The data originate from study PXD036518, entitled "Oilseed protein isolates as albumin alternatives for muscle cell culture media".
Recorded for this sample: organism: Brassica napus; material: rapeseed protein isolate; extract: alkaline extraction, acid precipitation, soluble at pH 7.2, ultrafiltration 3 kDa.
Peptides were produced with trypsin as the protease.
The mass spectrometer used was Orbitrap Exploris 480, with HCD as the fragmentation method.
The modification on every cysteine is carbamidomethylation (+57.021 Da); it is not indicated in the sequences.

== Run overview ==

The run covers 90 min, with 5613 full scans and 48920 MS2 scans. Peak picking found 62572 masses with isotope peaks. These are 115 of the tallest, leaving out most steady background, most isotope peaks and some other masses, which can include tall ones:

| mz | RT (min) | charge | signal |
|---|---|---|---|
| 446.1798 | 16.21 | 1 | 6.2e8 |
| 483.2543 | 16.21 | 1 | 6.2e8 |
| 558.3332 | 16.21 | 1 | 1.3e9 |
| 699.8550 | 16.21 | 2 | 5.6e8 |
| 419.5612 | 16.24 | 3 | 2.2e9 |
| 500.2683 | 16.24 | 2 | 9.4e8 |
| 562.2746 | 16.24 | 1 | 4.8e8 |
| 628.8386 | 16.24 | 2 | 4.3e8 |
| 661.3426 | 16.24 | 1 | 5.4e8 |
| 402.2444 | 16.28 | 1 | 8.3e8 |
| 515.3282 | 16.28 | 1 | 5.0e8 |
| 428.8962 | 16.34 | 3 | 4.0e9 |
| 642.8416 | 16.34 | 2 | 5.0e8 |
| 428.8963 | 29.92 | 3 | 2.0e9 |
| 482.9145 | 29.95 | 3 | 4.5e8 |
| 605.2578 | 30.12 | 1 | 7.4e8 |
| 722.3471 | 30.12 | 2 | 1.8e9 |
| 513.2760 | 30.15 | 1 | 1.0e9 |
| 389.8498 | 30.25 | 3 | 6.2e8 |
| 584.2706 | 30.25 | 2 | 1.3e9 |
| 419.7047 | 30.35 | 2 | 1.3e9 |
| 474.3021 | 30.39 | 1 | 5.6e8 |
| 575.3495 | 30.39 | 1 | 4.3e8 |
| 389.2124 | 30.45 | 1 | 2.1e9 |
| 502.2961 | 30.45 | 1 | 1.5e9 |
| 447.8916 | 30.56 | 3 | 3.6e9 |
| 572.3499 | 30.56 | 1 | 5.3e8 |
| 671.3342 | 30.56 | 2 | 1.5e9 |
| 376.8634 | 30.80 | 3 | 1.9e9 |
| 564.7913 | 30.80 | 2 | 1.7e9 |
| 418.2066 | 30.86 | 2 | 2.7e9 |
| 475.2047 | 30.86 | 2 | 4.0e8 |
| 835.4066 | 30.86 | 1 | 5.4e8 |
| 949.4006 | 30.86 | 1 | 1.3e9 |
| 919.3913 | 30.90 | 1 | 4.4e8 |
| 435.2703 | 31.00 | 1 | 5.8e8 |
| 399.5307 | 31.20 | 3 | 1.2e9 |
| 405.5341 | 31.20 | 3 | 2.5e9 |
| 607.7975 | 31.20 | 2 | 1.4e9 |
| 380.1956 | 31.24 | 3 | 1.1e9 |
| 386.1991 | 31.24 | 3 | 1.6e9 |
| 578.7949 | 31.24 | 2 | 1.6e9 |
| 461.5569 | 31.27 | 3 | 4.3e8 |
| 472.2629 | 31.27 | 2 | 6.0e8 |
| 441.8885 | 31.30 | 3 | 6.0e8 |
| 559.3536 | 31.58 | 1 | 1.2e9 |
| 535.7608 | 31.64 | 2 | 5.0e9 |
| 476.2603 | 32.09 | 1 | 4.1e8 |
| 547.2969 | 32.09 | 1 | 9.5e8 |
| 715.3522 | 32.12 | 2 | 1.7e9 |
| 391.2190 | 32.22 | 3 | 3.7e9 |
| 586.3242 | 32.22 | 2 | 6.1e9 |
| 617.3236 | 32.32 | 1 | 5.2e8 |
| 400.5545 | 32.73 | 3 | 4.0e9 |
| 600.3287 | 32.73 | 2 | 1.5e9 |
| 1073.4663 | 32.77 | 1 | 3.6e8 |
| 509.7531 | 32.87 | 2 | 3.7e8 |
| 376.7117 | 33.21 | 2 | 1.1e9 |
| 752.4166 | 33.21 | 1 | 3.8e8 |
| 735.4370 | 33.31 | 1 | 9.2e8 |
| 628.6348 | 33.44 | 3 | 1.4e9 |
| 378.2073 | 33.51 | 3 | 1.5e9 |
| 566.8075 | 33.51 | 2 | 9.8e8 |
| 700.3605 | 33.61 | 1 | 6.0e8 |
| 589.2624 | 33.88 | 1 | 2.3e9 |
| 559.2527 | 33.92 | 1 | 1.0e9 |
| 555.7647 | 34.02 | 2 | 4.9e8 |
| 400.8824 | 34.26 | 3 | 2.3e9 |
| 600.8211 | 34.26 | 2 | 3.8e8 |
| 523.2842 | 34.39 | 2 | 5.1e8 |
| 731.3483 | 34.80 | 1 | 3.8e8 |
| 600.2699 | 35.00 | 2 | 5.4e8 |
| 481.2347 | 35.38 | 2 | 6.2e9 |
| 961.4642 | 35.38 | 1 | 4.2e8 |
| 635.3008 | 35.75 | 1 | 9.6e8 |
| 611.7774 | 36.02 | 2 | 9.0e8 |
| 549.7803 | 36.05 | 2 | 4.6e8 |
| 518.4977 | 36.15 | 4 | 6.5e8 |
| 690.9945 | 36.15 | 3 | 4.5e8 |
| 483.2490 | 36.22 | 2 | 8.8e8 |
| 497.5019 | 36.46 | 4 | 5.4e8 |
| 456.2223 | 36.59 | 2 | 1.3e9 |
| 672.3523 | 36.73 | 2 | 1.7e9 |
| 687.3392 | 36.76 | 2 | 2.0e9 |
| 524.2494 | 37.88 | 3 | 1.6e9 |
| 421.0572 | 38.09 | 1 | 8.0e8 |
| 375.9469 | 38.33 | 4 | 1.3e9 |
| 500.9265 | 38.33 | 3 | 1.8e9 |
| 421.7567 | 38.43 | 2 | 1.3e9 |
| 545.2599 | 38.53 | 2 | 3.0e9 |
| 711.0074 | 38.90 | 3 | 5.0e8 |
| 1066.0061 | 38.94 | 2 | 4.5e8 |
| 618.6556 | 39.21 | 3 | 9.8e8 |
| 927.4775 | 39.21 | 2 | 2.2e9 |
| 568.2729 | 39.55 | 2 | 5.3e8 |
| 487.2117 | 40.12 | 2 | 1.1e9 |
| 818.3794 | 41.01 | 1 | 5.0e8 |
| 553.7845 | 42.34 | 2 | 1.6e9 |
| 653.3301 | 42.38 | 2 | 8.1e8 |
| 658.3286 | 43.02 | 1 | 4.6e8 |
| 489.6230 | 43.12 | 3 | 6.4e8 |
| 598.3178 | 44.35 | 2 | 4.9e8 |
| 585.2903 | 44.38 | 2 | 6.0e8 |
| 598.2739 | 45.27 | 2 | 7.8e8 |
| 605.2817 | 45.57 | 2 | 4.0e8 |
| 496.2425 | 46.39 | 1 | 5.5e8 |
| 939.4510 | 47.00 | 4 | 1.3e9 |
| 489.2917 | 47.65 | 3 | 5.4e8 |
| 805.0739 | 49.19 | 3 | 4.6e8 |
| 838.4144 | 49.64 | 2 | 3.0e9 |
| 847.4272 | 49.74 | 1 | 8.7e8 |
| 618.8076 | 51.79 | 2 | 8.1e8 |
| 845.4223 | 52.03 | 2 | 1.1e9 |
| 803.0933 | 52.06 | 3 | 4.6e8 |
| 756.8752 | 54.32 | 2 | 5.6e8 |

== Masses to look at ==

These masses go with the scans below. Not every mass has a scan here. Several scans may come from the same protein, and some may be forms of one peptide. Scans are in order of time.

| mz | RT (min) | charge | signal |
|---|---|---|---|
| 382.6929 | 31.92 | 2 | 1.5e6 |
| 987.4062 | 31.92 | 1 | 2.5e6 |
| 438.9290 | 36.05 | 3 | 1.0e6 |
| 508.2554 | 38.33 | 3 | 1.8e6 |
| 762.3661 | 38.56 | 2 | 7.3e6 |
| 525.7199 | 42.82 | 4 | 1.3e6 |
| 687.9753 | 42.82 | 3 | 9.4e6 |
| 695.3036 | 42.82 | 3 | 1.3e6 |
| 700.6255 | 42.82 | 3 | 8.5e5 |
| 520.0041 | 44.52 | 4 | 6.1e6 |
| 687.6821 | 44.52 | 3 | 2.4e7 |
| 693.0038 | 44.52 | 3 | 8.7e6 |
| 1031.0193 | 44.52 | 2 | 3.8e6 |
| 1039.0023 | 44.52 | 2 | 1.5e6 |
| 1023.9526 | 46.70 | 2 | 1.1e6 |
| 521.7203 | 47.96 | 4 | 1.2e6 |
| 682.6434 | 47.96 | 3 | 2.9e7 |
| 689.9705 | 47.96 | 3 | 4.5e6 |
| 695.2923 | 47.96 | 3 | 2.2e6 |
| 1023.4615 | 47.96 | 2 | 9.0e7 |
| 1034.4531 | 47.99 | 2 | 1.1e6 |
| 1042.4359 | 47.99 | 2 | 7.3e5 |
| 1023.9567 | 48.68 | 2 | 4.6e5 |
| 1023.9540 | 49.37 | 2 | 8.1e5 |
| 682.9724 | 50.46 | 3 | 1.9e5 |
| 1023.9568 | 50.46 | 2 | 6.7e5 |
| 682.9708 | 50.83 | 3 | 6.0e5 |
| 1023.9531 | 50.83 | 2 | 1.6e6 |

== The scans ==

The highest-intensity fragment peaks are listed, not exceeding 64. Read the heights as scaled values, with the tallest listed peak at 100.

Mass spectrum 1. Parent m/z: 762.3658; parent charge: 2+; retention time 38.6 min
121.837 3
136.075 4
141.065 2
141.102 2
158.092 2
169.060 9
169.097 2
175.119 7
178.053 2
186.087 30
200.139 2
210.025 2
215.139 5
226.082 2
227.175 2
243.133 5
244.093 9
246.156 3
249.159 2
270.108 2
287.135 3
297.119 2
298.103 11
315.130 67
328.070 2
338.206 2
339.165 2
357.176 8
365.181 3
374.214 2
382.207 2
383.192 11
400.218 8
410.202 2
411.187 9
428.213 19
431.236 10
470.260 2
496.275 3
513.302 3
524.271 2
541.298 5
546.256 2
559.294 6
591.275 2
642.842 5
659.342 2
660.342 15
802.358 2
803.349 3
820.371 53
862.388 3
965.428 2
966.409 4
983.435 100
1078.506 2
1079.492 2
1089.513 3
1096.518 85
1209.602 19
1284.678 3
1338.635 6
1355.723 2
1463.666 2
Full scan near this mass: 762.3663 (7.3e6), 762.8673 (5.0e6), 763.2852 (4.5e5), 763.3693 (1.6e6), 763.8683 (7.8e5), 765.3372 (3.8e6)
Fragment assignments: 175.119 -> y1, 246.156 -> y2, 374.214 -> y3, 431.236 -> y4, 559.294 -> y5, 660.342 -> y6, 820.371 -> y7, 983.435 -> y8, 1096.518 -> y9, 1209.602 -> y10, 1338.635 -> y11, 186.087 -> b2, 315.130 -> b3, 428.213 -> b4, 541.298 -> b5, 802.358 -> y7-H2O, 803.349 -> y7-NH3, 966.409 -> y8-NH3, 1078.506 -> y9-H2O, 1079.492 -> y9-NH3, 169.060 -> b2-NH3, 297.119 -> b3-H2O, 298.103 -> b3-NH3, 410.202 -> b4-H2O, 411.187 -> b4-NH3, 524.271 -> b5-NH3, 158.092 -> a2, 287.135 -> a3, 400.218 -> a4, 513.302 -> a5, 215.139 -> internal EI-CO, 226.082 -> internal NE-H2O, 227.175 -> internal IL, 243.133 -> internal EI, 244.093 -> internal NE, 339.165 -> internal NEI-H2O, 357.176 -> internal NEI, 470.260 -> internal NEIL, 136.075 -> immonium Y
Peptide: ANEILYCTQGQAR
Estimated confidence: 0.99
From: Cruciferin CRU1 (CRU1, P33525)

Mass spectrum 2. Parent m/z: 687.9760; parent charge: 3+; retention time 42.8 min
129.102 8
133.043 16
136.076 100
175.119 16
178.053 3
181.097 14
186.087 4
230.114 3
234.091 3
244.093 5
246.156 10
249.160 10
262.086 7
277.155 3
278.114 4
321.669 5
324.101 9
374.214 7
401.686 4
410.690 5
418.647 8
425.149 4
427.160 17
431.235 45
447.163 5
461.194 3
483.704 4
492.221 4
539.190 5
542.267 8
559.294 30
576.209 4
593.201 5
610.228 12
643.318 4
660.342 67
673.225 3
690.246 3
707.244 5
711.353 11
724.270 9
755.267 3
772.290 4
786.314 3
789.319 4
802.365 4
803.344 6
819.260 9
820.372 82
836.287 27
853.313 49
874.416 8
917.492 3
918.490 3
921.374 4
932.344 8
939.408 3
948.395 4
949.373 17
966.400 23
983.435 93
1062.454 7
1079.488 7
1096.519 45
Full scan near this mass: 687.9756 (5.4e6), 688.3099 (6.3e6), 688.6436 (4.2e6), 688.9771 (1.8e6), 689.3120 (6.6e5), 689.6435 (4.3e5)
Compared with scan 1, this peptide measures about 538.19 Da heavier. Shared peaks include scan 1's y2, y3, y4, y5, y6, y7, y8 and y9. Moved by the same mass: that scan's b2 to 724.270 (b6 here), b3 to 853.313 (b7 here), b4 to 966.400 (b8 here), b5 to 1079.488 (b9 here).
Fragment assignments: 175.119 -> y1, 246.156 -> y2, 374.214 -> y3, 431.235 -> y4, 559.294 -> y5, 660.342 -> y6, 820.372 -> y7, 410.690 -> y7^2, 983.435 -> y8, 492.221 -> y8^2, 1096.519 -> y9, 278.114 -> b2, 425.149 -> b3, 539.190 -> b4, 610.228 -> b5, 724.270 -> b6, 853.313 -> b7, 966.400 -> b8, 1079.488 -> b9, 542.267 -> y5-NH3, 643.318 -> y6-NH3, 321.669 -> y6-H2O^2, 802.365 -> y7-H2O, 803.344 -> y7-NH3, 401.686 -> y7-H2O^2, 483.704 -> y8-NH3^2, 593.201 -> b5-NH3, 707.244 -> b6-NH3, 789.319 -> b7-CH4SO, 836.287 -> b7-NH3, 948.395 -> b8-H2O, 949.373 -> b8-NH3, 1062.454 -> b9-NH3, 186.087 -> internal NA, 230.114 -> internal TQ, 234.091 -> internal NM[Oxidation]-CO, 244.093 -> internal NE, 249.160 -> internal LY-CO, 262.086 -> internal NM[Oxidation], 277.155 -> internal LY, 324.101 -> internal YC, 447.163 -> internal NM[Oxidation]NA, 133.043 -> immonium C(cam), 136.076 -> immonium Y
Peptide: YNM[Oxidation]NANEILYCTQGQAR
Estimated confidence: 0.99
From: Cruciferin CRU1 (CRU1, P33525)

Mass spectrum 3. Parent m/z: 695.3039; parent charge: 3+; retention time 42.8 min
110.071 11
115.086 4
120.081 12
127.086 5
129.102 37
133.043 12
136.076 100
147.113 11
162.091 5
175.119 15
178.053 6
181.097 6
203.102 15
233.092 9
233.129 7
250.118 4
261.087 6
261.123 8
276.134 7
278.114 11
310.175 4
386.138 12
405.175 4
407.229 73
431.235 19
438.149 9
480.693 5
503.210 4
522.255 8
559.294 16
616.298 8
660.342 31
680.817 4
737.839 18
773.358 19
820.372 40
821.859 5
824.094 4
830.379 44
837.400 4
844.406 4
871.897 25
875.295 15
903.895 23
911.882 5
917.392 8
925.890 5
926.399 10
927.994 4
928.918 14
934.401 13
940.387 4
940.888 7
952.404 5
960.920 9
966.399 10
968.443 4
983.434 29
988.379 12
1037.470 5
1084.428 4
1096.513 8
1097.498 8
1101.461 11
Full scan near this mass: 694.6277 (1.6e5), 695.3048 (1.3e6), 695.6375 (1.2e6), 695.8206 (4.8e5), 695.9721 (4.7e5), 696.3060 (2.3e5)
Relative to scan 2, this peptide measures about 21.98 Da heavier. Recurring here: scan 2's b2, y1, y4, y5, y6, y7, y8 and y9. Shifted by that mass: scan 2's b7 to 875.295, b8 to 988.379, b9 to 1101.461.
Fragment assignments: 175.119 -> y1, 431.235 -> y4, 559.294 -> y5, 660.342 -> y6, 820.372 -> y7, 983.434 -> y8, 1096.513 -> y9, 680.817 -> y11^2, 737.839 -> y12^2, 773.358 -> y13^2, 830.379 -> y14^2, 903.895 -> y15^2, 960.920 -> y16^2, 278.114 -> b2, 875.295 -> b7, 988.379 -> b8, 1101.461 -> b9, 966.399 -> y8-NH3, 821.859 -> y14-NH3^2, 871.897 -> y15-CH4SO^2, 928.918 -> y16-CH4SO^2, 952.404 -> y16-NH3^2, 261.087 -> b2-NH3, 1037.470 -> b9-CH4SO, 1084.428 -> b9-NH3, 250.118 -> a2, 133.043 -> immonium C(cam), 136.076 -> immonium Y
Peptide: YNM[Oxidation]NANEILYCTQGQAR with a sodium ion in place of a proton (+21.982 Da); the site is not settled
Estimated confidence: 0.90
From: Cruciferin CRU1 (CRU1, P33525)

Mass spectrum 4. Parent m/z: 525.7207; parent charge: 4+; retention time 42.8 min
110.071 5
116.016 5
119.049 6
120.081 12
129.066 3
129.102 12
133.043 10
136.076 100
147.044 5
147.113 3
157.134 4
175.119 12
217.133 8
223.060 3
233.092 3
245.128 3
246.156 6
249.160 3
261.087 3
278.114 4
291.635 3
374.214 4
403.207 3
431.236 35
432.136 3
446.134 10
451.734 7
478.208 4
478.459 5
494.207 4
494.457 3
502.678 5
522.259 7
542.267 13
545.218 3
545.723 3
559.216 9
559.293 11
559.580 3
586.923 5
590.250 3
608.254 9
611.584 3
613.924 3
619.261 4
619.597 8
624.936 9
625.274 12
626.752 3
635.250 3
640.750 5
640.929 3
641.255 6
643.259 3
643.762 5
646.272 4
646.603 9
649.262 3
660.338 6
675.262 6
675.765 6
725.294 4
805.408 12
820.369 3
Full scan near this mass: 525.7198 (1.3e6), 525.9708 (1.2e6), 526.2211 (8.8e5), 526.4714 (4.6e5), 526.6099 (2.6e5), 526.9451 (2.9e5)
Relative to scan 2, this peptide measures about 37.95 Da heavier. The peaks in common include scan 2's b2, y1, y2, y3, y4, y5, y6 and y7.
Fragment assignments: 175.119 -> y1, 246.156 -> y2, 374.214 -> y3, 431.236 -> y4, 559.293 -> y5, 660.338 -> y6, 820.369 -> y7, 278.114 -> b2, 542.267 -> y5-NH3, 261.087 -> b2-NH3, 133.043 -> immonium C(cam), 136.076 -> immonium Y
Peptide: YNM[Oxidation]NANEILYCTQGQAR with a calcium ion in place of two protons (+37.947 Da) (unlocalised)
Estimated confidence: 0.90
From: Cruciferin CRU1 (CRU1, P33525)

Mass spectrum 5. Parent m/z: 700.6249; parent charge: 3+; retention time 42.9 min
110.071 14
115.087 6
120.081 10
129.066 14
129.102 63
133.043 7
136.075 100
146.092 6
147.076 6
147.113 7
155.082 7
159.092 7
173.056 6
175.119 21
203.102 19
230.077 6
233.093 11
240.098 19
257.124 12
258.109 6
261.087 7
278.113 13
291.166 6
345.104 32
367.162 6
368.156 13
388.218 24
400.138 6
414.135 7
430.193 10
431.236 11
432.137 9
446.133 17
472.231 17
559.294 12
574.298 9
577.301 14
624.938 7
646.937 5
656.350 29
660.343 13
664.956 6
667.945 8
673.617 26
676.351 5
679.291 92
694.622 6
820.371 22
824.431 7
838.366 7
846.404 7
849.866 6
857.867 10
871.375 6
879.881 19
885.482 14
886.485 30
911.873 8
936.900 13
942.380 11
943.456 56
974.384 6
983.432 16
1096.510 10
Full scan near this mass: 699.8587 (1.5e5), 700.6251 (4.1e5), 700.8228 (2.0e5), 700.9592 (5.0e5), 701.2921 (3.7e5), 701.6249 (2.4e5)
Same neutral mass as scan 4, at another charge and at about the same time. Recurring here: that scan's b2, y1, y4, y5, y6 and y7.
Fragment assignments: 175.119 -> y1, 431.236 -> y4, 559.294 -> y5, 660.343 -> y6, 820.371 -> y7, 983.432 -> y8, 1096.510 -> y9, 838.366 -> y14^2, 911.873 -> y15^2, 278.113 -> b2, 879.881 -> y15-CH4SO^2, 261.087 -> b2-NH3, 679.291 -> precursor-CH4SO^3, 694.622 -> precursor-H2O^3, 257.124 -> internal GQA, 133.043 -> immonium C(cam), 136.075 -> immonium Y
Peptide: YNM[Oxidation]NANEILYCTQGQAR, carrying a calcium ion in place of two protons (+37.947 Da) at an undetermined site
Estimated confidence: 0.90
From: Cruciferin CRU1 (CRU1, P33525)

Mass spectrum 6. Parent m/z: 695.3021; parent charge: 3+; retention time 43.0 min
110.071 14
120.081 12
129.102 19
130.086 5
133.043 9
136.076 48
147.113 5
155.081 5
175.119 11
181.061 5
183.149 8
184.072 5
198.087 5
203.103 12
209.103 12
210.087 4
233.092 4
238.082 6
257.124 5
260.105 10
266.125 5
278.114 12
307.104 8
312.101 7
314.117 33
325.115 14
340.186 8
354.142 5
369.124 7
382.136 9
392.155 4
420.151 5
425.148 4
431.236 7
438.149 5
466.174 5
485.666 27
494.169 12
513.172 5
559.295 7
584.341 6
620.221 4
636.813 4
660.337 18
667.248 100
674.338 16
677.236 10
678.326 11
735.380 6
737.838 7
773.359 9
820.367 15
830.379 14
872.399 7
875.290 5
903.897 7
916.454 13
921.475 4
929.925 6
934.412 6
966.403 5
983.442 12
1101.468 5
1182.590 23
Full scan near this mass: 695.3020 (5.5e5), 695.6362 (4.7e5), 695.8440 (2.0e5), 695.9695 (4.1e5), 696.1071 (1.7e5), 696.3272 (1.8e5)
Same precursor as scan 3 and at about the same time. Shared peaks include scan 3's y5, y6, y7, y8, y12^2, y13^2, y14^2 and y15^2.
Fragment assignments: 175.119 -> y1, 431.236 -> y4, 559.295 -> y5, 660.337 -> y6, 820.367 -> y7, 983.442 -> y8, 737.838 -> y12^2, 773.359 -> y13^2, 830.379 -> y14^2, 903.897 -> y15^2, 278.114 -> b2, 425.148 -> b3, 875.290 -> b7, 1101.468 -> b9, 966.403 -> y8-NH3, 260.105 -> b2-H2O, 257.124 -> internal GQA, 133.043 -> immonium C(cam), 136.076 -> immonium Y
Peptide: YNM[Oxidation]NANEILYCTQGQAR with a sodium ion in place of a proton (+21.982 Da) (unlocalised)
Estimated confidence: 0.90
From: Cruciferin CRU1 (CRU1, P33525)

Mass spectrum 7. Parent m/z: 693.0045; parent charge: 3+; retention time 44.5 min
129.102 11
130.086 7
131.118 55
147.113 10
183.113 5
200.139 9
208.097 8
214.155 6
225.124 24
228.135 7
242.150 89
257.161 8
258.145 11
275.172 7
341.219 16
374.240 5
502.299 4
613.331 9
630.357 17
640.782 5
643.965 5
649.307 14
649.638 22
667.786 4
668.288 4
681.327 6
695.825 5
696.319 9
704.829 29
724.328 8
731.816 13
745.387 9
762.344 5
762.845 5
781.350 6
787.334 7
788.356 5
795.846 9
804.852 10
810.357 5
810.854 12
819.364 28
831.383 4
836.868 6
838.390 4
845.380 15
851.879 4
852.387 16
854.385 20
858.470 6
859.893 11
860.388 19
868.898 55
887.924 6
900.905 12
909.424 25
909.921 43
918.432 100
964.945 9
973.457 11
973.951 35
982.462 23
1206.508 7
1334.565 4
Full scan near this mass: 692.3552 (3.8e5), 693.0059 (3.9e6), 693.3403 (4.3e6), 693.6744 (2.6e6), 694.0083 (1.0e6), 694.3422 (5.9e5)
Fragment assignments: nothing assigned
Peptide: not identified

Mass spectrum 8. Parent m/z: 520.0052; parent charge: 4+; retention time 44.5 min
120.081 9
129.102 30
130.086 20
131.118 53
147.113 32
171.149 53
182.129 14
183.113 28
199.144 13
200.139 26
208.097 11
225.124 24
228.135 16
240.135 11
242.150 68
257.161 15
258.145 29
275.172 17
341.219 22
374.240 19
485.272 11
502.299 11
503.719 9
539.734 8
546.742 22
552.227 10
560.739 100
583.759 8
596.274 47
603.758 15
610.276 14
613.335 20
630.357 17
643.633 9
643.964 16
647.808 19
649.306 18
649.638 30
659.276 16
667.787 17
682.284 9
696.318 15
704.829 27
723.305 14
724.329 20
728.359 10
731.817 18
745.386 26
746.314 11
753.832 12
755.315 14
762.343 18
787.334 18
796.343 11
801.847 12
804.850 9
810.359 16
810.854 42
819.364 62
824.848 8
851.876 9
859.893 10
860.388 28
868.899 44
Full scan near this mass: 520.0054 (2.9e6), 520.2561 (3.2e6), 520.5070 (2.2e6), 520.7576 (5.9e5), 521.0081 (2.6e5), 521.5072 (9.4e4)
Fragment assignments: nothing assigned
Peptide: unidentified

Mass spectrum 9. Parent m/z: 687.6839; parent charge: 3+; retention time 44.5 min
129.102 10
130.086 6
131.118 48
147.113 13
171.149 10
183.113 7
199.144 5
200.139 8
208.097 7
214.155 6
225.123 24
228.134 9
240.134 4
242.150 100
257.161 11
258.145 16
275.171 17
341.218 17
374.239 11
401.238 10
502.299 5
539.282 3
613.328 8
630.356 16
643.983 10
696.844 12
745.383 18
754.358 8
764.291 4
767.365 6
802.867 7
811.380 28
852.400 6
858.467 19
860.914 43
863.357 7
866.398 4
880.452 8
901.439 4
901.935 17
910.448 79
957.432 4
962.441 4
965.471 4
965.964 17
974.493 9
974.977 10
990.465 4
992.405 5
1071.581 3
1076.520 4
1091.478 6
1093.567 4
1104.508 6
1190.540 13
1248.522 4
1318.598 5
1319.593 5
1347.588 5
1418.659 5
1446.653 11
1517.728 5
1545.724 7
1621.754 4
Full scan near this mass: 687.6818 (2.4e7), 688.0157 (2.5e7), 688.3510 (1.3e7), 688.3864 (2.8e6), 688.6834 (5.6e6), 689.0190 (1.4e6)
Fragment assignments: 147.113 -> y1, 275.171 -> y2, 374.239 -> y3, 502.299 -> y4, 630.356 -> y5, 745.383 -> y6, 858.467 -> y7, 1071.581 -> y9, 754.358 -> y13^2, 1621.754 -> y14, 811.380 -> y14^2, 860.914 -> y15^2, 910.448 -> y16^2, 242.150 -> b2, 341.218 -> b3, 990.465 -> b9, 1104.508 -> b10, 129.102 -> y1-H2O, 130.086 -> y1-NH3, 257.161 -> y2-H2O, 258.145 -> y2-NH3, 613.328 -> y5-NH3, 802.867 -> y14-NH3^2, 852.400 -> y15-NH3^2, 901.439 -> y16-H2O^2, 901.935 -> y16-NH3^2, 965.471 -> y17-H2O^2, 965.964 -> y17-NH3^2, 225.123 -> b2-NH3, 214.155 -> a2, 171.149 -> internal VV-CO, 199.144 -> internal VV, 200.139 -> internal QV-CO, 228.134 -> internal QV
Peptide: IQVVNDNGQNVLDQQVQK with a sodium ion in place of a proton (+21.982 Da); the site is not settled
Estimated confidence: 0.90
From: Cruciferin CRU1 (CRU1, P33525)

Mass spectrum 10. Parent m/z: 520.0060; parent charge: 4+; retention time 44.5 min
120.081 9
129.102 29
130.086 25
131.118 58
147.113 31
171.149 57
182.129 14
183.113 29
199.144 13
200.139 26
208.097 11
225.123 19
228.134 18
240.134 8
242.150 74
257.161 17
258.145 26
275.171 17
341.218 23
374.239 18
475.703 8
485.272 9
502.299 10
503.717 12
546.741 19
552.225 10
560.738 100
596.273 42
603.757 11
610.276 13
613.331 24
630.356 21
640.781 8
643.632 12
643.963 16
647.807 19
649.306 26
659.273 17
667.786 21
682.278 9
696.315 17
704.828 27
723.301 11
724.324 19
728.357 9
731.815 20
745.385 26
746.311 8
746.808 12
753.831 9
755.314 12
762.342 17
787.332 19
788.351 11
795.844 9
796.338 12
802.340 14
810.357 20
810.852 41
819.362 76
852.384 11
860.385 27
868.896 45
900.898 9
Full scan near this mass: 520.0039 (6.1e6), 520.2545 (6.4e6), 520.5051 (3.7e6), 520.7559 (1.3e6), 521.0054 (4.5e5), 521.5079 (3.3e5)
Against scan 9, this peptide measures about 15.97 Da heavier. Recurring here: scan 9's b2, b3, y1, y2, y3, y4 and y5. Shifted by that mass, divided by the ion's charge: scan 9's y13^2 to 762.342, y14^2 to 819.362, y15^2 to 868.896.
Fragment assignments: 147.113 -> y1, 275.171 -> y2, 374.239 -> y3, 502.299 -> y4, 630.356 -> y5, 647.807 -> y11^2, 704.828 -> y12^2, 762.342 -> y13^2, 819.362 -> y14^2, 868.896 -> y15^2, 242.150 -> b2, 341.218 -> b3, 129.102 -> y1-H2O, 130.086 -> y1-NH3, 257.161 -> y2-H2O, 258.145 -> y2-NH3, 485.272 -> y4-NH3, 613.331 -> y5-NH3, 696.315 -> y12-NH3^2, 753.831 -> y13-NH3^2, 810.357 -> y14-H2O^2, 810.852 -> y14-NH3^2, 860.385 -> y15-NH3^2, 225.123 -> b2-NH3, 171.149 -> internal VV-CO, 199.144 -> internal VV, 200.139 -> internal QV-CO, 228.134 -> internal QV
Peptide: IQVVNDNGQNVLDQQVQK with a calcium ion in place of two protons (+37.947 Da); the site is not settled
Estimated confidence: 0.90
From: Cruciferin CRU1 (CRU1, P33525)

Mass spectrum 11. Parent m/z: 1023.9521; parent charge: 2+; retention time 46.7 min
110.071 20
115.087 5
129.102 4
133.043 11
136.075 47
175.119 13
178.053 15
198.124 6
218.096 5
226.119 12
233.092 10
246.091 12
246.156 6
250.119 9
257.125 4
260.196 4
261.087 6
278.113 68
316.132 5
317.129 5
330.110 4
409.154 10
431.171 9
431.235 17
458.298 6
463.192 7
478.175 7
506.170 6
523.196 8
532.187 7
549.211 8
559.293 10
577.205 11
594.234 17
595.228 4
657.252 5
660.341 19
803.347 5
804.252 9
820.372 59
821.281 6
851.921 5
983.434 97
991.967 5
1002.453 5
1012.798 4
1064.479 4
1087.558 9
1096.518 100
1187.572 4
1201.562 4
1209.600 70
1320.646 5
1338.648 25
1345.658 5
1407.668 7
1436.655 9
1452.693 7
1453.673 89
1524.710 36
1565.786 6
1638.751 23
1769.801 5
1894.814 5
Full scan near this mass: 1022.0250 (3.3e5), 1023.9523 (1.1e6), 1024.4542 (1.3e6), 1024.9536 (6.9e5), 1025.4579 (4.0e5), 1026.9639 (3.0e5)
Compared with scan 2, the neutral mass is about 15.02 Da lighter. The peaks in common include that scan's y1, y2, y4, y5, y6, y7, y8 and y9. Shifted by that mass: that scan's b9 to 1064.479.
Fragment assignments: 175.119 -> y1, 246.156 -> y2, 431.235 -> y4, 559.293 -> y5, 660.341 -> y6, 820.372 -> y7, 983.434 -> y8, 1096.518 -> y9, 1209.600 -> y10, 1338.648 -> y11, 1453.673 -> y12, 1524.710 -> y13, 1638.751 -> y14, 1769.801 -> y15, 278.113 -> b2, 409.154 -> b3, 523.196 -> b4, 594.234 -> b5, 1064.479 -> b9, 803.347 -> y7-NH3, 1320.646 -> y11-H2O, 1436.655 -> y12-NH3, 261.087 -> b2-NH3, 506.170 -> b4-NH3, 577.205 -> b5-NH3, 821.281 -> b7-NH3, 250.119 -> a2, 218.096 -> internal NM-CO, 246.091 -> internal NM, 257.125 -> internal GQA, 317.129 -> internal MNA, 431.171 -> internal NMNA, 133.043 -> immonium C(cam), 136.075 -> immonium Y
Peptide: YNMNAN[Deamidated]EILYCTQGQAR
Estimated confidence: 0.99
From: Cruciferin CRU1 (CRU1, P33525)

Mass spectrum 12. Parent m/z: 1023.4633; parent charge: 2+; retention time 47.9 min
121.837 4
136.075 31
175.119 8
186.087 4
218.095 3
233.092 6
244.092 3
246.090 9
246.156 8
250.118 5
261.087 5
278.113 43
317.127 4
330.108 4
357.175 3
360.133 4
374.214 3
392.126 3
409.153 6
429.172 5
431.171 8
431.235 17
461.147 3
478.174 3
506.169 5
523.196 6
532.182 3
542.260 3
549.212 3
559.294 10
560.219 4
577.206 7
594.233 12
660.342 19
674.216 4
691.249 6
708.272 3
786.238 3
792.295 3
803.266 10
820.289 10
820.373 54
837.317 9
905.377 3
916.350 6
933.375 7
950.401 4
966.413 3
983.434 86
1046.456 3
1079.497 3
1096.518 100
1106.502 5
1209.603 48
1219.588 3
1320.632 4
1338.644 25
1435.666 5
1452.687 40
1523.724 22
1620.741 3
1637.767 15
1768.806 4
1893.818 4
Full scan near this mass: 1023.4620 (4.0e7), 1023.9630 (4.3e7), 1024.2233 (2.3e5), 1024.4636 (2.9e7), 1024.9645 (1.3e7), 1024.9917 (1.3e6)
Relative to scan 11, the neutral mass is about 0.98 Da lighter. The peaks in common include scan 11's y4, y5, y6, y7, y8, y9, y10 and y11. Moved by the same mass: that scan's y12 to 1452.687, y13 to 1523.724, y14 to 1637.767, y15 to 1768.806.
Fragment assignments: 175.119 -> y1, 246.156 -> y2, 374.214 -> y3, 431.235 -> y4, 559.294 -> y5, 660.342 -> y6, 820.373 -> y7, 983.434 -> y8, 1096.518 -> y9, 1209.603 -> y10, 1338.644 -> y11, 1452.687 -> y12, 1523.724 -> y13, 1637.767 -> y14, 1768.806 -> y15, 278.113 -> b2, 409.153 -> b3, 523.196 -> b4, 594.233 -> b5, 708.272 -> b6, 837.317 -> b7, 950.401 -> b8, 966.413 -> y8-NH3, 1079.497 -> y9-NH3, 1320.632 -> y11-H2O, 1435.666 -> y12-NH3, 1620.741 -> y14-NH3, 261.087 -> b2-NH3, 392.126 -> b3-NH3, 506.169 -> b4-NH3, 577.206 -> b5-NH3, 691.249 -> b6-NH3, 820.289 -> b7-NH3, 933.375 -> b8-NH3, 1046.456 -> b9-NH3, 250.118 -> a2, 186.087 -> internal NA, 218.095 -> internal NM-CO, 244.092 -> internal NE, 246.090 -> internal NM, 317.127 -> internal MNA, 357.175 -> internal NEI, 360.133 -> internal NMN, 429.172 -> internal NANE, 431.171 -> internal NMNA, 136.075 -> immonium Y
Peptide: YNMNANEILYCTQGQAR
Estimated confidence: 0.99
From: Cruciferin CRU1 (CRU1, P33525)

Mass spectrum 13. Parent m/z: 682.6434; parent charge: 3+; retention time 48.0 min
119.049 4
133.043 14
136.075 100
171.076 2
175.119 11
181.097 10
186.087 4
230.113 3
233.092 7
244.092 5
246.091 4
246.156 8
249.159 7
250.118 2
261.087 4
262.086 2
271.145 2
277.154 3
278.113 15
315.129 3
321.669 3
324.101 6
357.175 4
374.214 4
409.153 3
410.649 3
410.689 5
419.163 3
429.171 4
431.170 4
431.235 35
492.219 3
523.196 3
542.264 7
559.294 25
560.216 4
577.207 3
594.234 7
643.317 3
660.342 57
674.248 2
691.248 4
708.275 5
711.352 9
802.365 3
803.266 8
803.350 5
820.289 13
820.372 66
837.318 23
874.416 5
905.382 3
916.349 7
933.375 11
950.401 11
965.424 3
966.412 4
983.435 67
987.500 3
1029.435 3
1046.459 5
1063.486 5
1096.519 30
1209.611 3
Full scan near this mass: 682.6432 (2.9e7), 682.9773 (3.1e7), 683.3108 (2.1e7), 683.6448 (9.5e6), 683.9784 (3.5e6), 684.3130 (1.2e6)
The same neutral mass as scan 12, at another charge and at about the same time. Shared peaks include that scan's y3, y4, y5, y6, y7, y8, y9 and y10.
Fragment assignments: 175.119 -> y1, 246.156 -> y2, 374.214 -> y3, 431.235 -> y4, 559.294 -> y5, 660.342 -> y6, 820.372 -> y7, 410.689 -> y7^2, 983.435 -> y8, 492.219 -> y8^2, 1096.519 -> y9, 1209.611 -> y10, 278.113 -> b2, 409.153 -> b3, 523.196 -> b4, 594.234 -> b5, 708.275 -> b6, 837.318 -> b7, 950.401 -> b8, 1063.486 -> b9, 542.264 -> y5-NH3, 643.317 -> y6-NH3, 321.669 -> y6-H2O^2, 802.365 -> y7-H2O, 803.350 -> y7-NH3, 965.424 -> y8-H2O, 966.412 -> y8-NH3, 261.087 -> b2-NH3, 577.207 -> b5-NH3, 691.248 -> b6-NH3, 820.289 -> b7-NH3, 933.375 -> b8-NH3, 1046.459 -> b9-NH3, 250.118 -> a2, 186.087 -> internal NA, 230.113 -> internal TQ, 244.092 -> internal NE, 246.091 -> internal NM, 249.159 -> internal LY-CO, 262.086 -> internal CT, 277.154 -> internal LY, 315.129 -> internal ANE, 324.101 -> internal YC, 357.175 -> internal NEI, 429.171 -> internal NANE, 431.170 -> internal NMNA, 133.043 -> immonium C(cam), 136.075 -> immonium Y
Peptide: YNMNANEILYCTQGQAR
Estimated confidence: 0.99
From: Cruciferin CRU1 (CRU1, P33525)

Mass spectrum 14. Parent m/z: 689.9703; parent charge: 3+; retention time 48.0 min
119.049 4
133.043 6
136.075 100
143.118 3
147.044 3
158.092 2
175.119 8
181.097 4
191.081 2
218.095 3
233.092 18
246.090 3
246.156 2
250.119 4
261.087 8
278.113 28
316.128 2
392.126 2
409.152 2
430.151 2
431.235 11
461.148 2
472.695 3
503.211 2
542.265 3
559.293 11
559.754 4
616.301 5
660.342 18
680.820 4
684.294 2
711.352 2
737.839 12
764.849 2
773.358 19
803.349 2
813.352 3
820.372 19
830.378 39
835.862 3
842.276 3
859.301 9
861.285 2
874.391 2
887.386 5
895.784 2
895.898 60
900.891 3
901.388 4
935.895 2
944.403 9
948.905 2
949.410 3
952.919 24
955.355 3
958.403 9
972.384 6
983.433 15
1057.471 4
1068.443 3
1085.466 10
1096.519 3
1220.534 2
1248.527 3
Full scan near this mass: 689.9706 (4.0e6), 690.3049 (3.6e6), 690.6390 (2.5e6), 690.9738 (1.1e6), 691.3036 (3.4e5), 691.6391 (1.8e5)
Compared with scan 6, this peptide measures about 16.00 Da lighter. Shared peaks include scan 6's y4, y5, y6, y7, y8, y12^2, y13^2 and y14^2. Moved by the same mass, divided by the ion's charge: scan 6's b3 to 409.152, b7 to 859.301, b9 to 1085.466, y15^2 to 895.898.
Fragment assignments: 175.119 -> y1, 246.156 -> y2, 431.235 -> y4, 559.293 -> y5, 660.342 -> y6, 820.372 -> y7, 983.433 -> y8, 1096.519 -> y9, 680.820 -> y11^2, 737.839 -> y12^2, 773.358 -> y13^2, 830.378 -> y14^2, 895.898 -> y15^2, 952.919 -> y16^2, 278.113 -> b2, 409.152 -> b3, 859.301 -> b7, 972.384 -> b8, 1085.466 -> b9, 1248.527 -> b10, 158.092 -> y1-NH3, 542.265 -> y5-NH3, 803.349 -> y7-NH3, 764.849 -> y13-NH3^2, 887.386 -> y15-NH3^2, 944.403 -> y16-NH3^2, 261.087 -> b2-NH3, 392.126 -> b3-NH3, 842.276 -> b7-NH3, 955.355 -> b8-NH3, 1068.443 -> b9-NH3, 250.119 -> a2, 1057.471 -> a9, 1220.534 -> a10, 684.294 -> precursor-NH3^3, 218.095 -> internal NM-CO, 246.090 -> internal NM, 133.043 -> immonium C(cam), 136.075 -> immonium Y
Peptide: YNMNANEILYCTQGQAR and a sodium ion in place of a proton (+21.982 Da), position not fixed by the fragments
Estimated confidence: 0.90
From: Cruciferin CRU1 (CRU1, P33525)

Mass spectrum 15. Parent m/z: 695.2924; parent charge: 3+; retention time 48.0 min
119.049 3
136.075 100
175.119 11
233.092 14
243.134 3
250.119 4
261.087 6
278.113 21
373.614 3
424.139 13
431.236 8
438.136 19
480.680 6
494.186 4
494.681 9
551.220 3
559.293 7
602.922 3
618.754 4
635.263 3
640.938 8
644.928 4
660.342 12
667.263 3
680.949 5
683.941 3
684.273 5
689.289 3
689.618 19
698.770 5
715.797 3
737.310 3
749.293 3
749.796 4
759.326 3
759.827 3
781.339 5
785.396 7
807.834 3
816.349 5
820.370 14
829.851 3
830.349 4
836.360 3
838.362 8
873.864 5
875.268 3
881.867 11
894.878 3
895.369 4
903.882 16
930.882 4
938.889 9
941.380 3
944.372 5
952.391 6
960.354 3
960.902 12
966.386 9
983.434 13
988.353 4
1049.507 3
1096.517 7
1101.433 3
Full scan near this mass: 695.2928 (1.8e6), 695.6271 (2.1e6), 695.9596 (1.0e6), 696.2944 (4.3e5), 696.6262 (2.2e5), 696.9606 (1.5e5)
Relative to scan 5, the neutral mass is about 16.00 Da lighter. Recurring here: scan 5's y1, y4, y5, y6, y7, y8, y9 and y14^2. Shifted by that mass, divided by the ion's charge: scan 5's y15^2 to 903.882.
Fragment assignments: 175.119 -> y1, 431.236 -> y4, 559.293 -> y5, 660.342 -> y6, 820.370 -> y7, 983.434 -> y8, 1096.517 -> y9, 781.339 -> y13^2, 838.362 -> y14^2, 903.882 -> y15^2, 602.922 -> y15^3, 960.902 -> y16^2, 640.938 -> y16^3, 278.113 -> b2, 875.268 -> b7, 988.353 -> b8, 1101.433 -> b9, 737.310 -> y12-NH3^2, 829.851 -> y14-NH3^2, 894.878 -> y15-H2O^2, 895.369 -> y15-NH3^2, 952.391 -> y16-NH3^2, 261.087 -> b2-NH3, 250.119 -> a2, 960.354 -> a8, 689.289 -> precursor-H2O^3, 689.618 -> precursor-NH3^3, 136.075 -> immonium Y, 830.349 -> y14-NH3^2+i
Peptide: YNMNANEILYCTQGQAR with a calcium ion in place of two protons (+37.947 Da); the site is not settled
Estimated confidence: 0.90
From: Cruciferin CRU1 (CRU1, P33525)

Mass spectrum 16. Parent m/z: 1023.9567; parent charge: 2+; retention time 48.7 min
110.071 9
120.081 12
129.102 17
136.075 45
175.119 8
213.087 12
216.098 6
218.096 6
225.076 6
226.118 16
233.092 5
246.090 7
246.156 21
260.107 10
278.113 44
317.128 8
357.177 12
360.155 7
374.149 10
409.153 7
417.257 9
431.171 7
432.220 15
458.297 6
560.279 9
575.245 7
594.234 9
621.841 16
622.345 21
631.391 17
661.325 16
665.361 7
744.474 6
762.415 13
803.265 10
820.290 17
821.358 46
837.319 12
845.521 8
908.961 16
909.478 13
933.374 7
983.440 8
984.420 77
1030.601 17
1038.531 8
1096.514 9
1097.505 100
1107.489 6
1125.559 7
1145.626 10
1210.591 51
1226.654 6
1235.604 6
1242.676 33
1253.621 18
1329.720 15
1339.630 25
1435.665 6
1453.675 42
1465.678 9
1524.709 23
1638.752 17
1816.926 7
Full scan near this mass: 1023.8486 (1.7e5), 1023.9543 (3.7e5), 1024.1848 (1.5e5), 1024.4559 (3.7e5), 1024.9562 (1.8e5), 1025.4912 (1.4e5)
Same precursor as scan 11, but 2 min later. A modification may sit on another residue here, which would move the fragments between the two sites. Recurring here: that scan's b2, b3, b5, y1, y2, y12, y13 and y14.
Fragment assignments: 175.119 -> y1, 246.156 -> y2, 432.220 -> y4, 560.279 -> y5, 661.325 -> y6, 821.358 -> y7, 984.420 -> y8, 1097.505 -> y9, 1210.591 -> y10, 1339.630 -> y11, 1453.675 -> y12, 1524.709 -> y13, 1638.752 -> y14, 278.113 -> b2, 409.153 -> b3, 594.234 -> b5, 837.319 -> b7, 1435.665 -> y12-H2O, 820.290 -> b7-NH3, 933.374 -> b8-NH3, 218.096 -> internal NM-CO, 246.090 -> internal NM, 317.128 -> internal MNA, 357.177 -> internal NEI, 431.171 -> internal NMNA, 136.075 -> immonium Y
Peptide: YNMNANEILYCTQGQ[Deamidated]AR
Estimated confidence: 0.95
From: Cruciferin CRU1 (CRU1, P33525)

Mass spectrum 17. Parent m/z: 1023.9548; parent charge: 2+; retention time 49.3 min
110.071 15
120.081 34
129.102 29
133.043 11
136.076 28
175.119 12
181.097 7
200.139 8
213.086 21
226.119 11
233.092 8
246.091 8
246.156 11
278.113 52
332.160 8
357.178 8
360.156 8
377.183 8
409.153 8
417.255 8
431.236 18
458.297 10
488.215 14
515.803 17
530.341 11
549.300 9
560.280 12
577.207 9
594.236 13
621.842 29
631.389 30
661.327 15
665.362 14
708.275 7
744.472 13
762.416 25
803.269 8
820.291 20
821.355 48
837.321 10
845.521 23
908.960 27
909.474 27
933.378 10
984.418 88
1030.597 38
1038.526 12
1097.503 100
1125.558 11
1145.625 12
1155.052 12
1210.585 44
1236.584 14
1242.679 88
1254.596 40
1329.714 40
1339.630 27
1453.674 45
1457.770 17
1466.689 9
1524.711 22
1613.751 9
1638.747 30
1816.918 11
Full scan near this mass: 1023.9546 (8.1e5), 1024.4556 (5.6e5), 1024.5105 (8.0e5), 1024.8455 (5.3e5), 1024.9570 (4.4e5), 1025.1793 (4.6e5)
The same precursor as scan 16. A modification may sit on another residue here, which would move the fragments between the two sites. Shared peaks include that scan's y7, y8, y9, y10, y11, y12, y13 and y14.
Fragment assignments: 175.119 -> y1, 246.156 -> y2, 431.236 -> y4, 560.280 -> y5, 661.327 -> y6, 821.355 -> y7, 984.418 -> y8, 1097.503 -> y9, 1210.585 -> y10, 1339.630 -> y11, 1453.674 -> y12, 1524.711 -> y13, 1638.747 -> y14, 278.113 -> b2, 409.153 -> b3, 594.236 -> b5, 708.275 -> b6, 837.321 -> b7, 577.207 -> b5-NH3, 820.291 -> b7-NH3, 933.378 -> b8-NH3, 246.091 -> internal NM, 357.178 -> internal NEI, 133.043 -> immonium C(cam), 136.076 -> immonium Y
Peptide: YNMNANEILYCTQ[Deamidated]GQAR
Estimated confidence: 0.98
From: Cruciferin CRU1 (CRU1, P33525)

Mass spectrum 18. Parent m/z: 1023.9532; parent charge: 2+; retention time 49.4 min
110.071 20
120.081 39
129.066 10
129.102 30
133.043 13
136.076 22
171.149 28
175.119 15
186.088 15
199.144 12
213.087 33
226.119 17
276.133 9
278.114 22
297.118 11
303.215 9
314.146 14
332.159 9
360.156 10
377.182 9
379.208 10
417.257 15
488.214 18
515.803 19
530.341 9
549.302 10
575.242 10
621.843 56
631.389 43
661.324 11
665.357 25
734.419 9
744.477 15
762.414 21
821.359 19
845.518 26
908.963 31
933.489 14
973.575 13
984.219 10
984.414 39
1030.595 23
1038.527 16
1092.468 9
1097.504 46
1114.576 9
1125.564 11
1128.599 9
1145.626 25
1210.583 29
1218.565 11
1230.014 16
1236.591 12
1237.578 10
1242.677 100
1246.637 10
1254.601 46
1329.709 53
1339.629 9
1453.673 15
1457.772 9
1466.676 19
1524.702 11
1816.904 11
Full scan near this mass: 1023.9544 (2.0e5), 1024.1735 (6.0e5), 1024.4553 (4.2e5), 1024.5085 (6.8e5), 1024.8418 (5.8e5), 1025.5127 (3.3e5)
Same precursor as scan 11, but 3 min later. A modification may sit on another residue here, which would move the fragments between the two sites. Shared peaks include that scan's b2, y1, y12 and y13.
Fragment assignments: 175.119 -> y1, 661.324 -> y6, 821.359 -> y7, 984.414 -> y8, 1097.504 -> y9, 1210.583 -> y10, 1339.629 -> y11, 1453.673 -> y12, 1524.702 -> y13, 278.114 -> b2, 133.043 -> immonium C(cam), 136.076 -> immonium Y
Peptide: YNMNANEILYCTQGQ[Deamidated]AR
Estimated confidence: 0.50
Lower-ranked matches: YNMNANEILYCTQ[Deamidated]GQAR (0.45)
The doubt is over which residue is modified.
From: Cruciferin CRU1 (CRU1, P33525)

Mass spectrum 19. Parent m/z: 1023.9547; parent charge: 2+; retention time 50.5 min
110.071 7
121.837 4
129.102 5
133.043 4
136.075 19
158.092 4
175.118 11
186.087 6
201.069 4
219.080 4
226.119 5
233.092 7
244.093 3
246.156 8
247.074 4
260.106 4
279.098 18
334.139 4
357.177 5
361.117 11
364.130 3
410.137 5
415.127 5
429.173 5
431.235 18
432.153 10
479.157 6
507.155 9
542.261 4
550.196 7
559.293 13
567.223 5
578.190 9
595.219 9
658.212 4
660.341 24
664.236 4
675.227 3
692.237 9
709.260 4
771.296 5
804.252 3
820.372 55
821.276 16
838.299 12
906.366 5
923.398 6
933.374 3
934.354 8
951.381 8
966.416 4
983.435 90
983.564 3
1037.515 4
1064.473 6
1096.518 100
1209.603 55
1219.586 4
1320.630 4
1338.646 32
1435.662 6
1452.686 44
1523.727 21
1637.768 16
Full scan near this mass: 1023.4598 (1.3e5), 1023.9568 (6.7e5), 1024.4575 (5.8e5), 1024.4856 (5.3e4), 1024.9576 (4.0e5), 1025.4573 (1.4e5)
The same precursor as scan 17. A modification may sit on another residue here, which would move the fragments between the two sites. Shared peaks include that scan's y1, y2 and y4.
Fragment assignments: 175.118 -> y1, 246.156 -> y2, 431.235 -> y4, 559.293 -> y5, 660.341 -> y6, 820.372 -> y7, 983.435 -> y8, 1096.518 -> y9, 1209.603 -> y10, 1338.646 -> y11, 1452.686 -> y12, 1523.727 -> y13, 1637.768 -> y14, 279.098 -> b2, 410.137 -> b3, 595.219 -> b5, 709.260 -> b6, 838.299 -> b7, 951.381 -> b8, 1064.473 -> b9, 158.092 -> y1-NH3, 966.416 -> y8-NH3, 1320.630 -> y11-H2O, 1435.662 -> y12-NH3, 507.155 -> b4-NH3, 578.190 -> b5-NH3, 692.237 -> b6-NH3, 821.276 -> b7-NH3, 933.374 -> b8-H2O, 934.354 -> b8-NH3, 567.223 -> a5, 186.087 -> internal NA, 219.080 -> internal N[Deamidated]M-CO, 244.093 -> internal NE, 247.074 -> internal N[Deamidated]M, 357.177 -> internal NEI, 361.117 -> internal N[Deamidated]MN, 429.173 -> internal NANE, 432.153 -> internal N[Deamidated]MNA, 133.043 -> immonium C(cam), 136.075 -> immonium Y
Peptide: YN[Deamidated]MNANEILYCTQGQAR
Estimated confidence: 0.98
From: Cruciferin CRU1 (CRU1, P33525)

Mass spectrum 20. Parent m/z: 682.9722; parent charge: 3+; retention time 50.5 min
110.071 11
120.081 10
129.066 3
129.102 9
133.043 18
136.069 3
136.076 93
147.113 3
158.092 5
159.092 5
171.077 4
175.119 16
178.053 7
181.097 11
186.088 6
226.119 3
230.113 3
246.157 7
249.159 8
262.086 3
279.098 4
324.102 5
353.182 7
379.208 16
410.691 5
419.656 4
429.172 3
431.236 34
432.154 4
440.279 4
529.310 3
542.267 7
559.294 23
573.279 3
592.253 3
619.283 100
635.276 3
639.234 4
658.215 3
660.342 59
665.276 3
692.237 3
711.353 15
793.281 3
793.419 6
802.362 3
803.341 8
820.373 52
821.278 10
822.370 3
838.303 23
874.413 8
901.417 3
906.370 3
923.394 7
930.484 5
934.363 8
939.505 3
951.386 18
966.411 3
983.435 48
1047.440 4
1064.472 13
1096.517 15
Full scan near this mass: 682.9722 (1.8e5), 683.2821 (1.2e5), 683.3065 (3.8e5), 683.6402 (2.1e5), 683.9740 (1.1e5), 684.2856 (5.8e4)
The same neutral mass as scan 19, at another charge and at about the same time. Recurring here: that scan's y1, y2, y4, y5, y6, y7, y8 and y9.
Fragment assignments: 175.119 -> y1, 246.157 -> y2, 431.236 -> y4, 559.294 -> y5, 660.342 -> y6, 820.373 -> y7, 410.691 -> y7^2, 983.435 -> y8, 1096.517 -> y9, 279.098 -> b2, 838.303 -> b7, 951.386 -> b8, 1064.472 -> b9, 158.092 -> y1-NH3, 542.267 -> y5-NH3, 802.362 -> y7-H2O, 803.341 -> y7-NH3, 966.411 -> y8-NH3, 692.237 -> b6-NH3, 821.278 -> b7-NH3, 934.363 -> b8-NH3, 1047.440 -> b9-NH3, 923.394 -> a8, 186.088 -> internal NA, 230.113 -> internal TQ, 262.086 -> internal CT, 324.102 -> internal YC, 429.172 -> internal NANE, 432.154 -> internal N[Deamidated]MNA, 133.043 -> immonium C(cam), 136.076 -> immonium Y
Peptide: YN[Deamidated]MNANEILYCTQGQAR
Estimated confidence: 0.95
From: Cruciferin CRU1 (CRU1, P33525)

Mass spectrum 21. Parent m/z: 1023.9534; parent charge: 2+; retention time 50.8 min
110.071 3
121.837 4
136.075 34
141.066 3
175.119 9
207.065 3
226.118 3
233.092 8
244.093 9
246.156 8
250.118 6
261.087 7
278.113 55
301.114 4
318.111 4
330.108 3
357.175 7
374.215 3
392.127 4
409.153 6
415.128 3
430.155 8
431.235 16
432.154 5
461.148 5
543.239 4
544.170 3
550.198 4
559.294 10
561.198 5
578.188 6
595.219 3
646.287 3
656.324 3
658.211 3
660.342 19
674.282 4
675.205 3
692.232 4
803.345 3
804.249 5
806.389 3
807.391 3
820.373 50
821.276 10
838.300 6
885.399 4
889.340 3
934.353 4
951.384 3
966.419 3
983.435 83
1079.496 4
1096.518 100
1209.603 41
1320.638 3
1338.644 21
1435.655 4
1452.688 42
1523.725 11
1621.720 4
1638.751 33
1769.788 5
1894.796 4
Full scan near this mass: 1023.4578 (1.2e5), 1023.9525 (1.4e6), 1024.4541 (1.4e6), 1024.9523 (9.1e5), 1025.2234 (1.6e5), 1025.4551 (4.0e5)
Same neutral mass as scan 20, at another charge and at about the same time. A modification may sit on another residue here, which would move the fragments between the two sites. The peaks in common include that scan's y1, y2, y4, y5, y6, y7, y8 and y9.
Fragment assignments: 175.119 -> y1, 246.156 -> y2, 374.215 -> y3, 431.235 -> y4, 559.294 -> y5, 660.342 -> y6, 820.373 -> y7, 983.435 -> y8, 1096.518 -> y9, 1209.603 -> y10, 1338.644 -> y11, 1452.688 -> y12, 1523.725 -> y13, 1638.751 -> y14, 1769.788 -> y15, 885.399 -> y15^2, 278.113 -> b2, 409.153 -> b3, 595.219 -> b5, 838.300 -> b7, 951.384 -> b8, 803.345 -> y7-NH3, 1079.496 -> y9-NH3, 1320.638 -> y11-H2O, 1435.655 -> y12-NH3, 1621.720 -> y14-NH3, 261.087 -> b2-NH3, 392.127 -> b3-NH3, 578.188 -> b5-NH3, 692.232 -> b6-NH3, 821.276 -> b7-NH3, 934.353 -> b8-NH3, 250.118 -> a2, 244.093 -> internal NE, 301.114 -> internal N[Deamidated]AN, 318.111 -> internal MN[Deamidated]A, 357.175 -> internal NEI, 430.155 -> internal N[Deamidated]ANE, 432.154 -> internal NMN[Deamidated]A, 136.075 -> immonium Y
Peptide: YNMN[Deamidated]ANEILYCTQGQAR
Estimated confidence: 0.99
From: Cruciferin CRU1 (CRU1, P33525)

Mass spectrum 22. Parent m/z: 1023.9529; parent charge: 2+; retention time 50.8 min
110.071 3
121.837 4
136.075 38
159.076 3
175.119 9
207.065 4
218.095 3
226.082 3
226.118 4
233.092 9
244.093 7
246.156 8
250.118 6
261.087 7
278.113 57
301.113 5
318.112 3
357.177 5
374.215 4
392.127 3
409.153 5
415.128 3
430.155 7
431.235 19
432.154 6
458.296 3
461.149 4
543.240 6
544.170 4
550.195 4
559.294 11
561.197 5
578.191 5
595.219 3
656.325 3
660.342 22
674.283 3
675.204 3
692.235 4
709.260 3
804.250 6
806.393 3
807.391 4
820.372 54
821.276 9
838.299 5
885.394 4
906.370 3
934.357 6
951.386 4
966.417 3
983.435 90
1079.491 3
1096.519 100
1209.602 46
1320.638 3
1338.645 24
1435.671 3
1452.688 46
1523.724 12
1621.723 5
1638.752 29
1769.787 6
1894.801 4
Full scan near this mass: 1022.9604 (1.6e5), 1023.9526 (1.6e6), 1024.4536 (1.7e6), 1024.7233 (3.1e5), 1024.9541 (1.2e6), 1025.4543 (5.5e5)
Same precursor as scan 21 and at about the same time. The peaks in common include that scan's y9, y10, y11, y12, y13, y14, y15 and y15^2.
Fragment assignments: 175.119 -> y1, 246.156 -> y2, 374.215 -> y3, 431.235 -> y4, 559.294 -> y5, 660.342 -> y6, 820.372 -> y7, 983.435 -> y8, 1096.519 -> y9, 1209.602 -> y10, 1338.645 -> y11, 1452.688 -> y12, 1523.724 -> y13, 1638.752 -> y14, 1769.787 -> y15, 885.394 -> y15^2, 278.113 -> b2, 409.153 -> b3, 595.219 -> b5, 709.260 -> b6, 838.299 -> b7, 951.386 -> b8, 966.417 -> y8-NH3, 1079.491 -> y9-NH3, 1320.638 -> y11-H2O, 1435.671 -> y12-NH3, 1621.723 -> y14-NH3, 261.087 -> b2-NH3, 392.127 -> b3-NH3, 578.191 -> b5-NH3, 692.235 -> b6-NH3, 821.276 -> b7-NH3, 934.357 -> b8-NH3, 250.118 -> a2, 226.082 -> internal NE-H2O, 244.093 -> internal NE, 301.113 -> internal N[Deamidated]AN, 318.112 -> internal MN[Deamidated]A, 357.177 -> internal NEI, 430.155 -> internal N[Deamidated]ANE, 432.154 -> internal NMN[Deamidated]A, 136.075 -> immonium Y
Peptide: YNMN[Deamidated]ANEILYCTQGQAR
Estimated confidence: 0.99
From: Cruciferin CRU1 (CRU1, P33525)

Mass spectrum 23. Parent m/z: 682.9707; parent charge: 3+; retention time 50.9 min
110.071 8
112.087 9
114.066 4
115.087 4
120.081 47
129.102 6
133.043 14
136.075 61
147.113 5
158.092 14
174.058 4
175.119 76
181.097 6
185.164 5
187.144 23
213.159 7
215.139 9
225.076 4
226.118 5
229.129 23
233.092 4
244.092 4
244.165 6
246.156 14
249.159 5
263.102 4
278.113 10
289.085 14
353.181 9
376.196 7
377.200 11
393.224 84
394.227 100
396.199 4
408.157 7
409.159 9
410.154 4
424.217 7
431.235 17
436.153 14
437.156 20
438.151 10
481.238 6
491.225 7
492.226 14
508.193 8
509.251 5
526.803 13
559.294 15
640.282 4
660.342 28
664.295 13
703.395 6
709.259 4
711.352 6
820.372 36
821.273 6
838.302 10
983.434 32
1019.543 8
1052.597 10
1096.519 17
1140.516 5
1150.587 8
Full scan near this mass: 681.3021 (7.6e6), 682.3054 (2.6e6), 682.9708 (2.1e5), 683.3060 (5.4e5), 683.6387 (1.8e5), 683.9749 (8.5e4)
Same neutral mass as scan 11, in a different charge state, but 4 min later. A modification may sit on another residue here, which would move the fragments between the two sites. The peaks in common include that scan's y1, y2, y4, y5, y6, y7, y8 and y9.
Fragment assignments: 175.119 -> y1, 246.156 -> y2, 431.235 -> y4, 559.294 -> y5, 660.342 -> y6, 820.372 -> y7, 983.434 -> y8, 492.226 -> y8^2, 1096.519 -> y9, 278.113 -> b2, 709.259 -> b6, 838.302 -> b7, 158.092 -> y1-NH3, 229.129 -> y2-NH3, 821.273 -> b7-NH3, 244.092 -> internal NE, 112.087 -> immonium R-NH3, 133.043 -> immonium C(cam), 136.075 -> immonium Y
Peptide: YNMN[Deamidated]ANEILYCTQGQAR
Estimated confidence: 0.55
Lower-ranked matches: YNMNAN[Deamidated]EILYCTQGQAR (0.35)
The doubt is over which residue is modified.
From: Cruciferin CRU1 (CRU1, P33525)

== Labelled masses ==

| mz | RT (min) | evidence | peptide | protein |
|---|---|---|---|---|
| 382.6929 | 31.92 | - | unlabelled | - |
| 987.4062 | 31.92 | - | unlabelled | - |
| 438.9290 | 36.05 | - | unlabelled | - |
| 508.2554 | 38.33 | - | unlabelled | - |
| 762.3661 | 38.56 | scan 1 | ANEILYCTQGQAR | CRU1 |
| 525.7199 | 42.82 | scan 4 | YNM[Oxidation]NANEILYCTQGQAR, carrying a calcium ion in place of two protons (+37.947 Da) at an undetermined site | CRU1 |
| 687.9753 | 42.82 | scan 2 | YNM[Oxidation]NANEILYCTQGQAR | CRU1 |
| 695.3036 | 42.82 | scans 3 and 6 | YNM[Oxidation]NANEILYCTQGQAR, carrying a sodium ion in place of a proton (+21.982 Da) at an undetermined site | CRU1 |
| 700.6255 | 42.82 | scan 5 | YNM[Oxidation]NANEILYCTQGQAR with a calcium ion in place of two protons (+37.947 Da); the site is not settled | CRU1 |
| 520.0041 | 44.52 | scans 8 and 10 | IQVVNDNGQNVLDQQVQK and a calcium ion in place of two protons (+37.947 Da), position not fixed by the fragments | CRU1 |
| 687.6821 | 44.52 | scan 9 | IQVVNDNGQNVLDQQVQK and a sodium ion in place of a proton (+21.982 Da), position not fixed by the fragments | CRU1 |
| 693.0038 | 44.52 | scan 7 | unlabelled | - |
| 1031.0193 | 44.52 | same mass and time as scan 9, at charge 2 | IQVVNDNGQNVLDQQVQK with a sodium ion in place of a proton (+21.982 Da); the site is not settled | CRU1 |
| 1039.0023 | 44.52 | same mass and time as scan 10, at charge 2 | IQVVNDNGQNVLDQQVQK and a calcium ion in place of two protons (+37.947 Da), position not fixed by the fragments | CRU1 |
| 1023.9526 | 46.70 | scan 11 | YNMNAN[Deamidated]EILYCTQGQAR | CRU1 |
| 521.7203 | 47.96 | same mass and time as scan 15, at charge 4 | YNMNANEILYCTQGQAR and a calcium ion in place of two protons (+37.947 Da), position not fixed by the fragments | CRU1 |
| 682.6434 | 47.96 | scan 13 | YNMNANEILYCTQGQAR | CRU1 |
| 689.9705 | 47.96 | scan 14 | YNMNANEILYCTQGQAR with a sodium ion in place of a proton (+21.982 Da); the site is not settled | CRU1 |
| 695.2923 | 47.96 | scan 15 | YNMNANEILYCTQGQAR plus a calcium ion in place of two protons (+37.947 Da), site not determined | CRU1 |
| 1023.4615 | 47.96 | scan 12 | YNMNANEILYCTQGQAR | CRU1 |
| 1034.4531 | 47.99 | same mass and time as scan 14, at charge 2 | YNMNANEILYCTQGQAR with a sodium ion in place of a proton (+21.982 Da); the site is not settled | CRU1 |
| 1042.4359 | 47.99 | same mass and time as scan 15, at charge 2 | YNMNANEILYCTQGQAR, carrying a calcium ion in place of two protons (+37.947 Da) at an undetermined site | CRU1 |
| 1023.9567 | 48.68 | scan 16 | YNMNANEILYCTQGQ[Deamidated]AR | CRU1 |
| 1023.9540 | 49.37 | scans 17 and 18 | YNMNANEILYCTQ[Deamidated]GQAR | CRU1 |
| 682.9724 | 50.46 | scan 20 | YN[Deamidated]MNANEILYCTQGQAR | CRU1 |
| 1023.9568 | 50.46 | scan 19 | YN[Deamidated]MNANEILYCTQGQAR | CRU1 |
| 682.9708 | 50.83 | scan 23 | YNMN[Deamidated]ANEILYCTQGQAR (site uncertain) | CRU1 |
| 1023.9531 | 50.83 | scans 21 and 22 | YNMN[Deamidated]ANEILYCTQGQAR | CRU1 |

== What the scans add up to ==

- Scans 1, 2, 3, 4, 5, 6, 9, 10, 11, 12, 13, 14, 15, 16, 17, 18, 19, 20, 21, 22 and 23: 3 peptides of Cruciferin CRU1 (CRU1, P33525). These scans cover residues 383-417 of its 509 residues.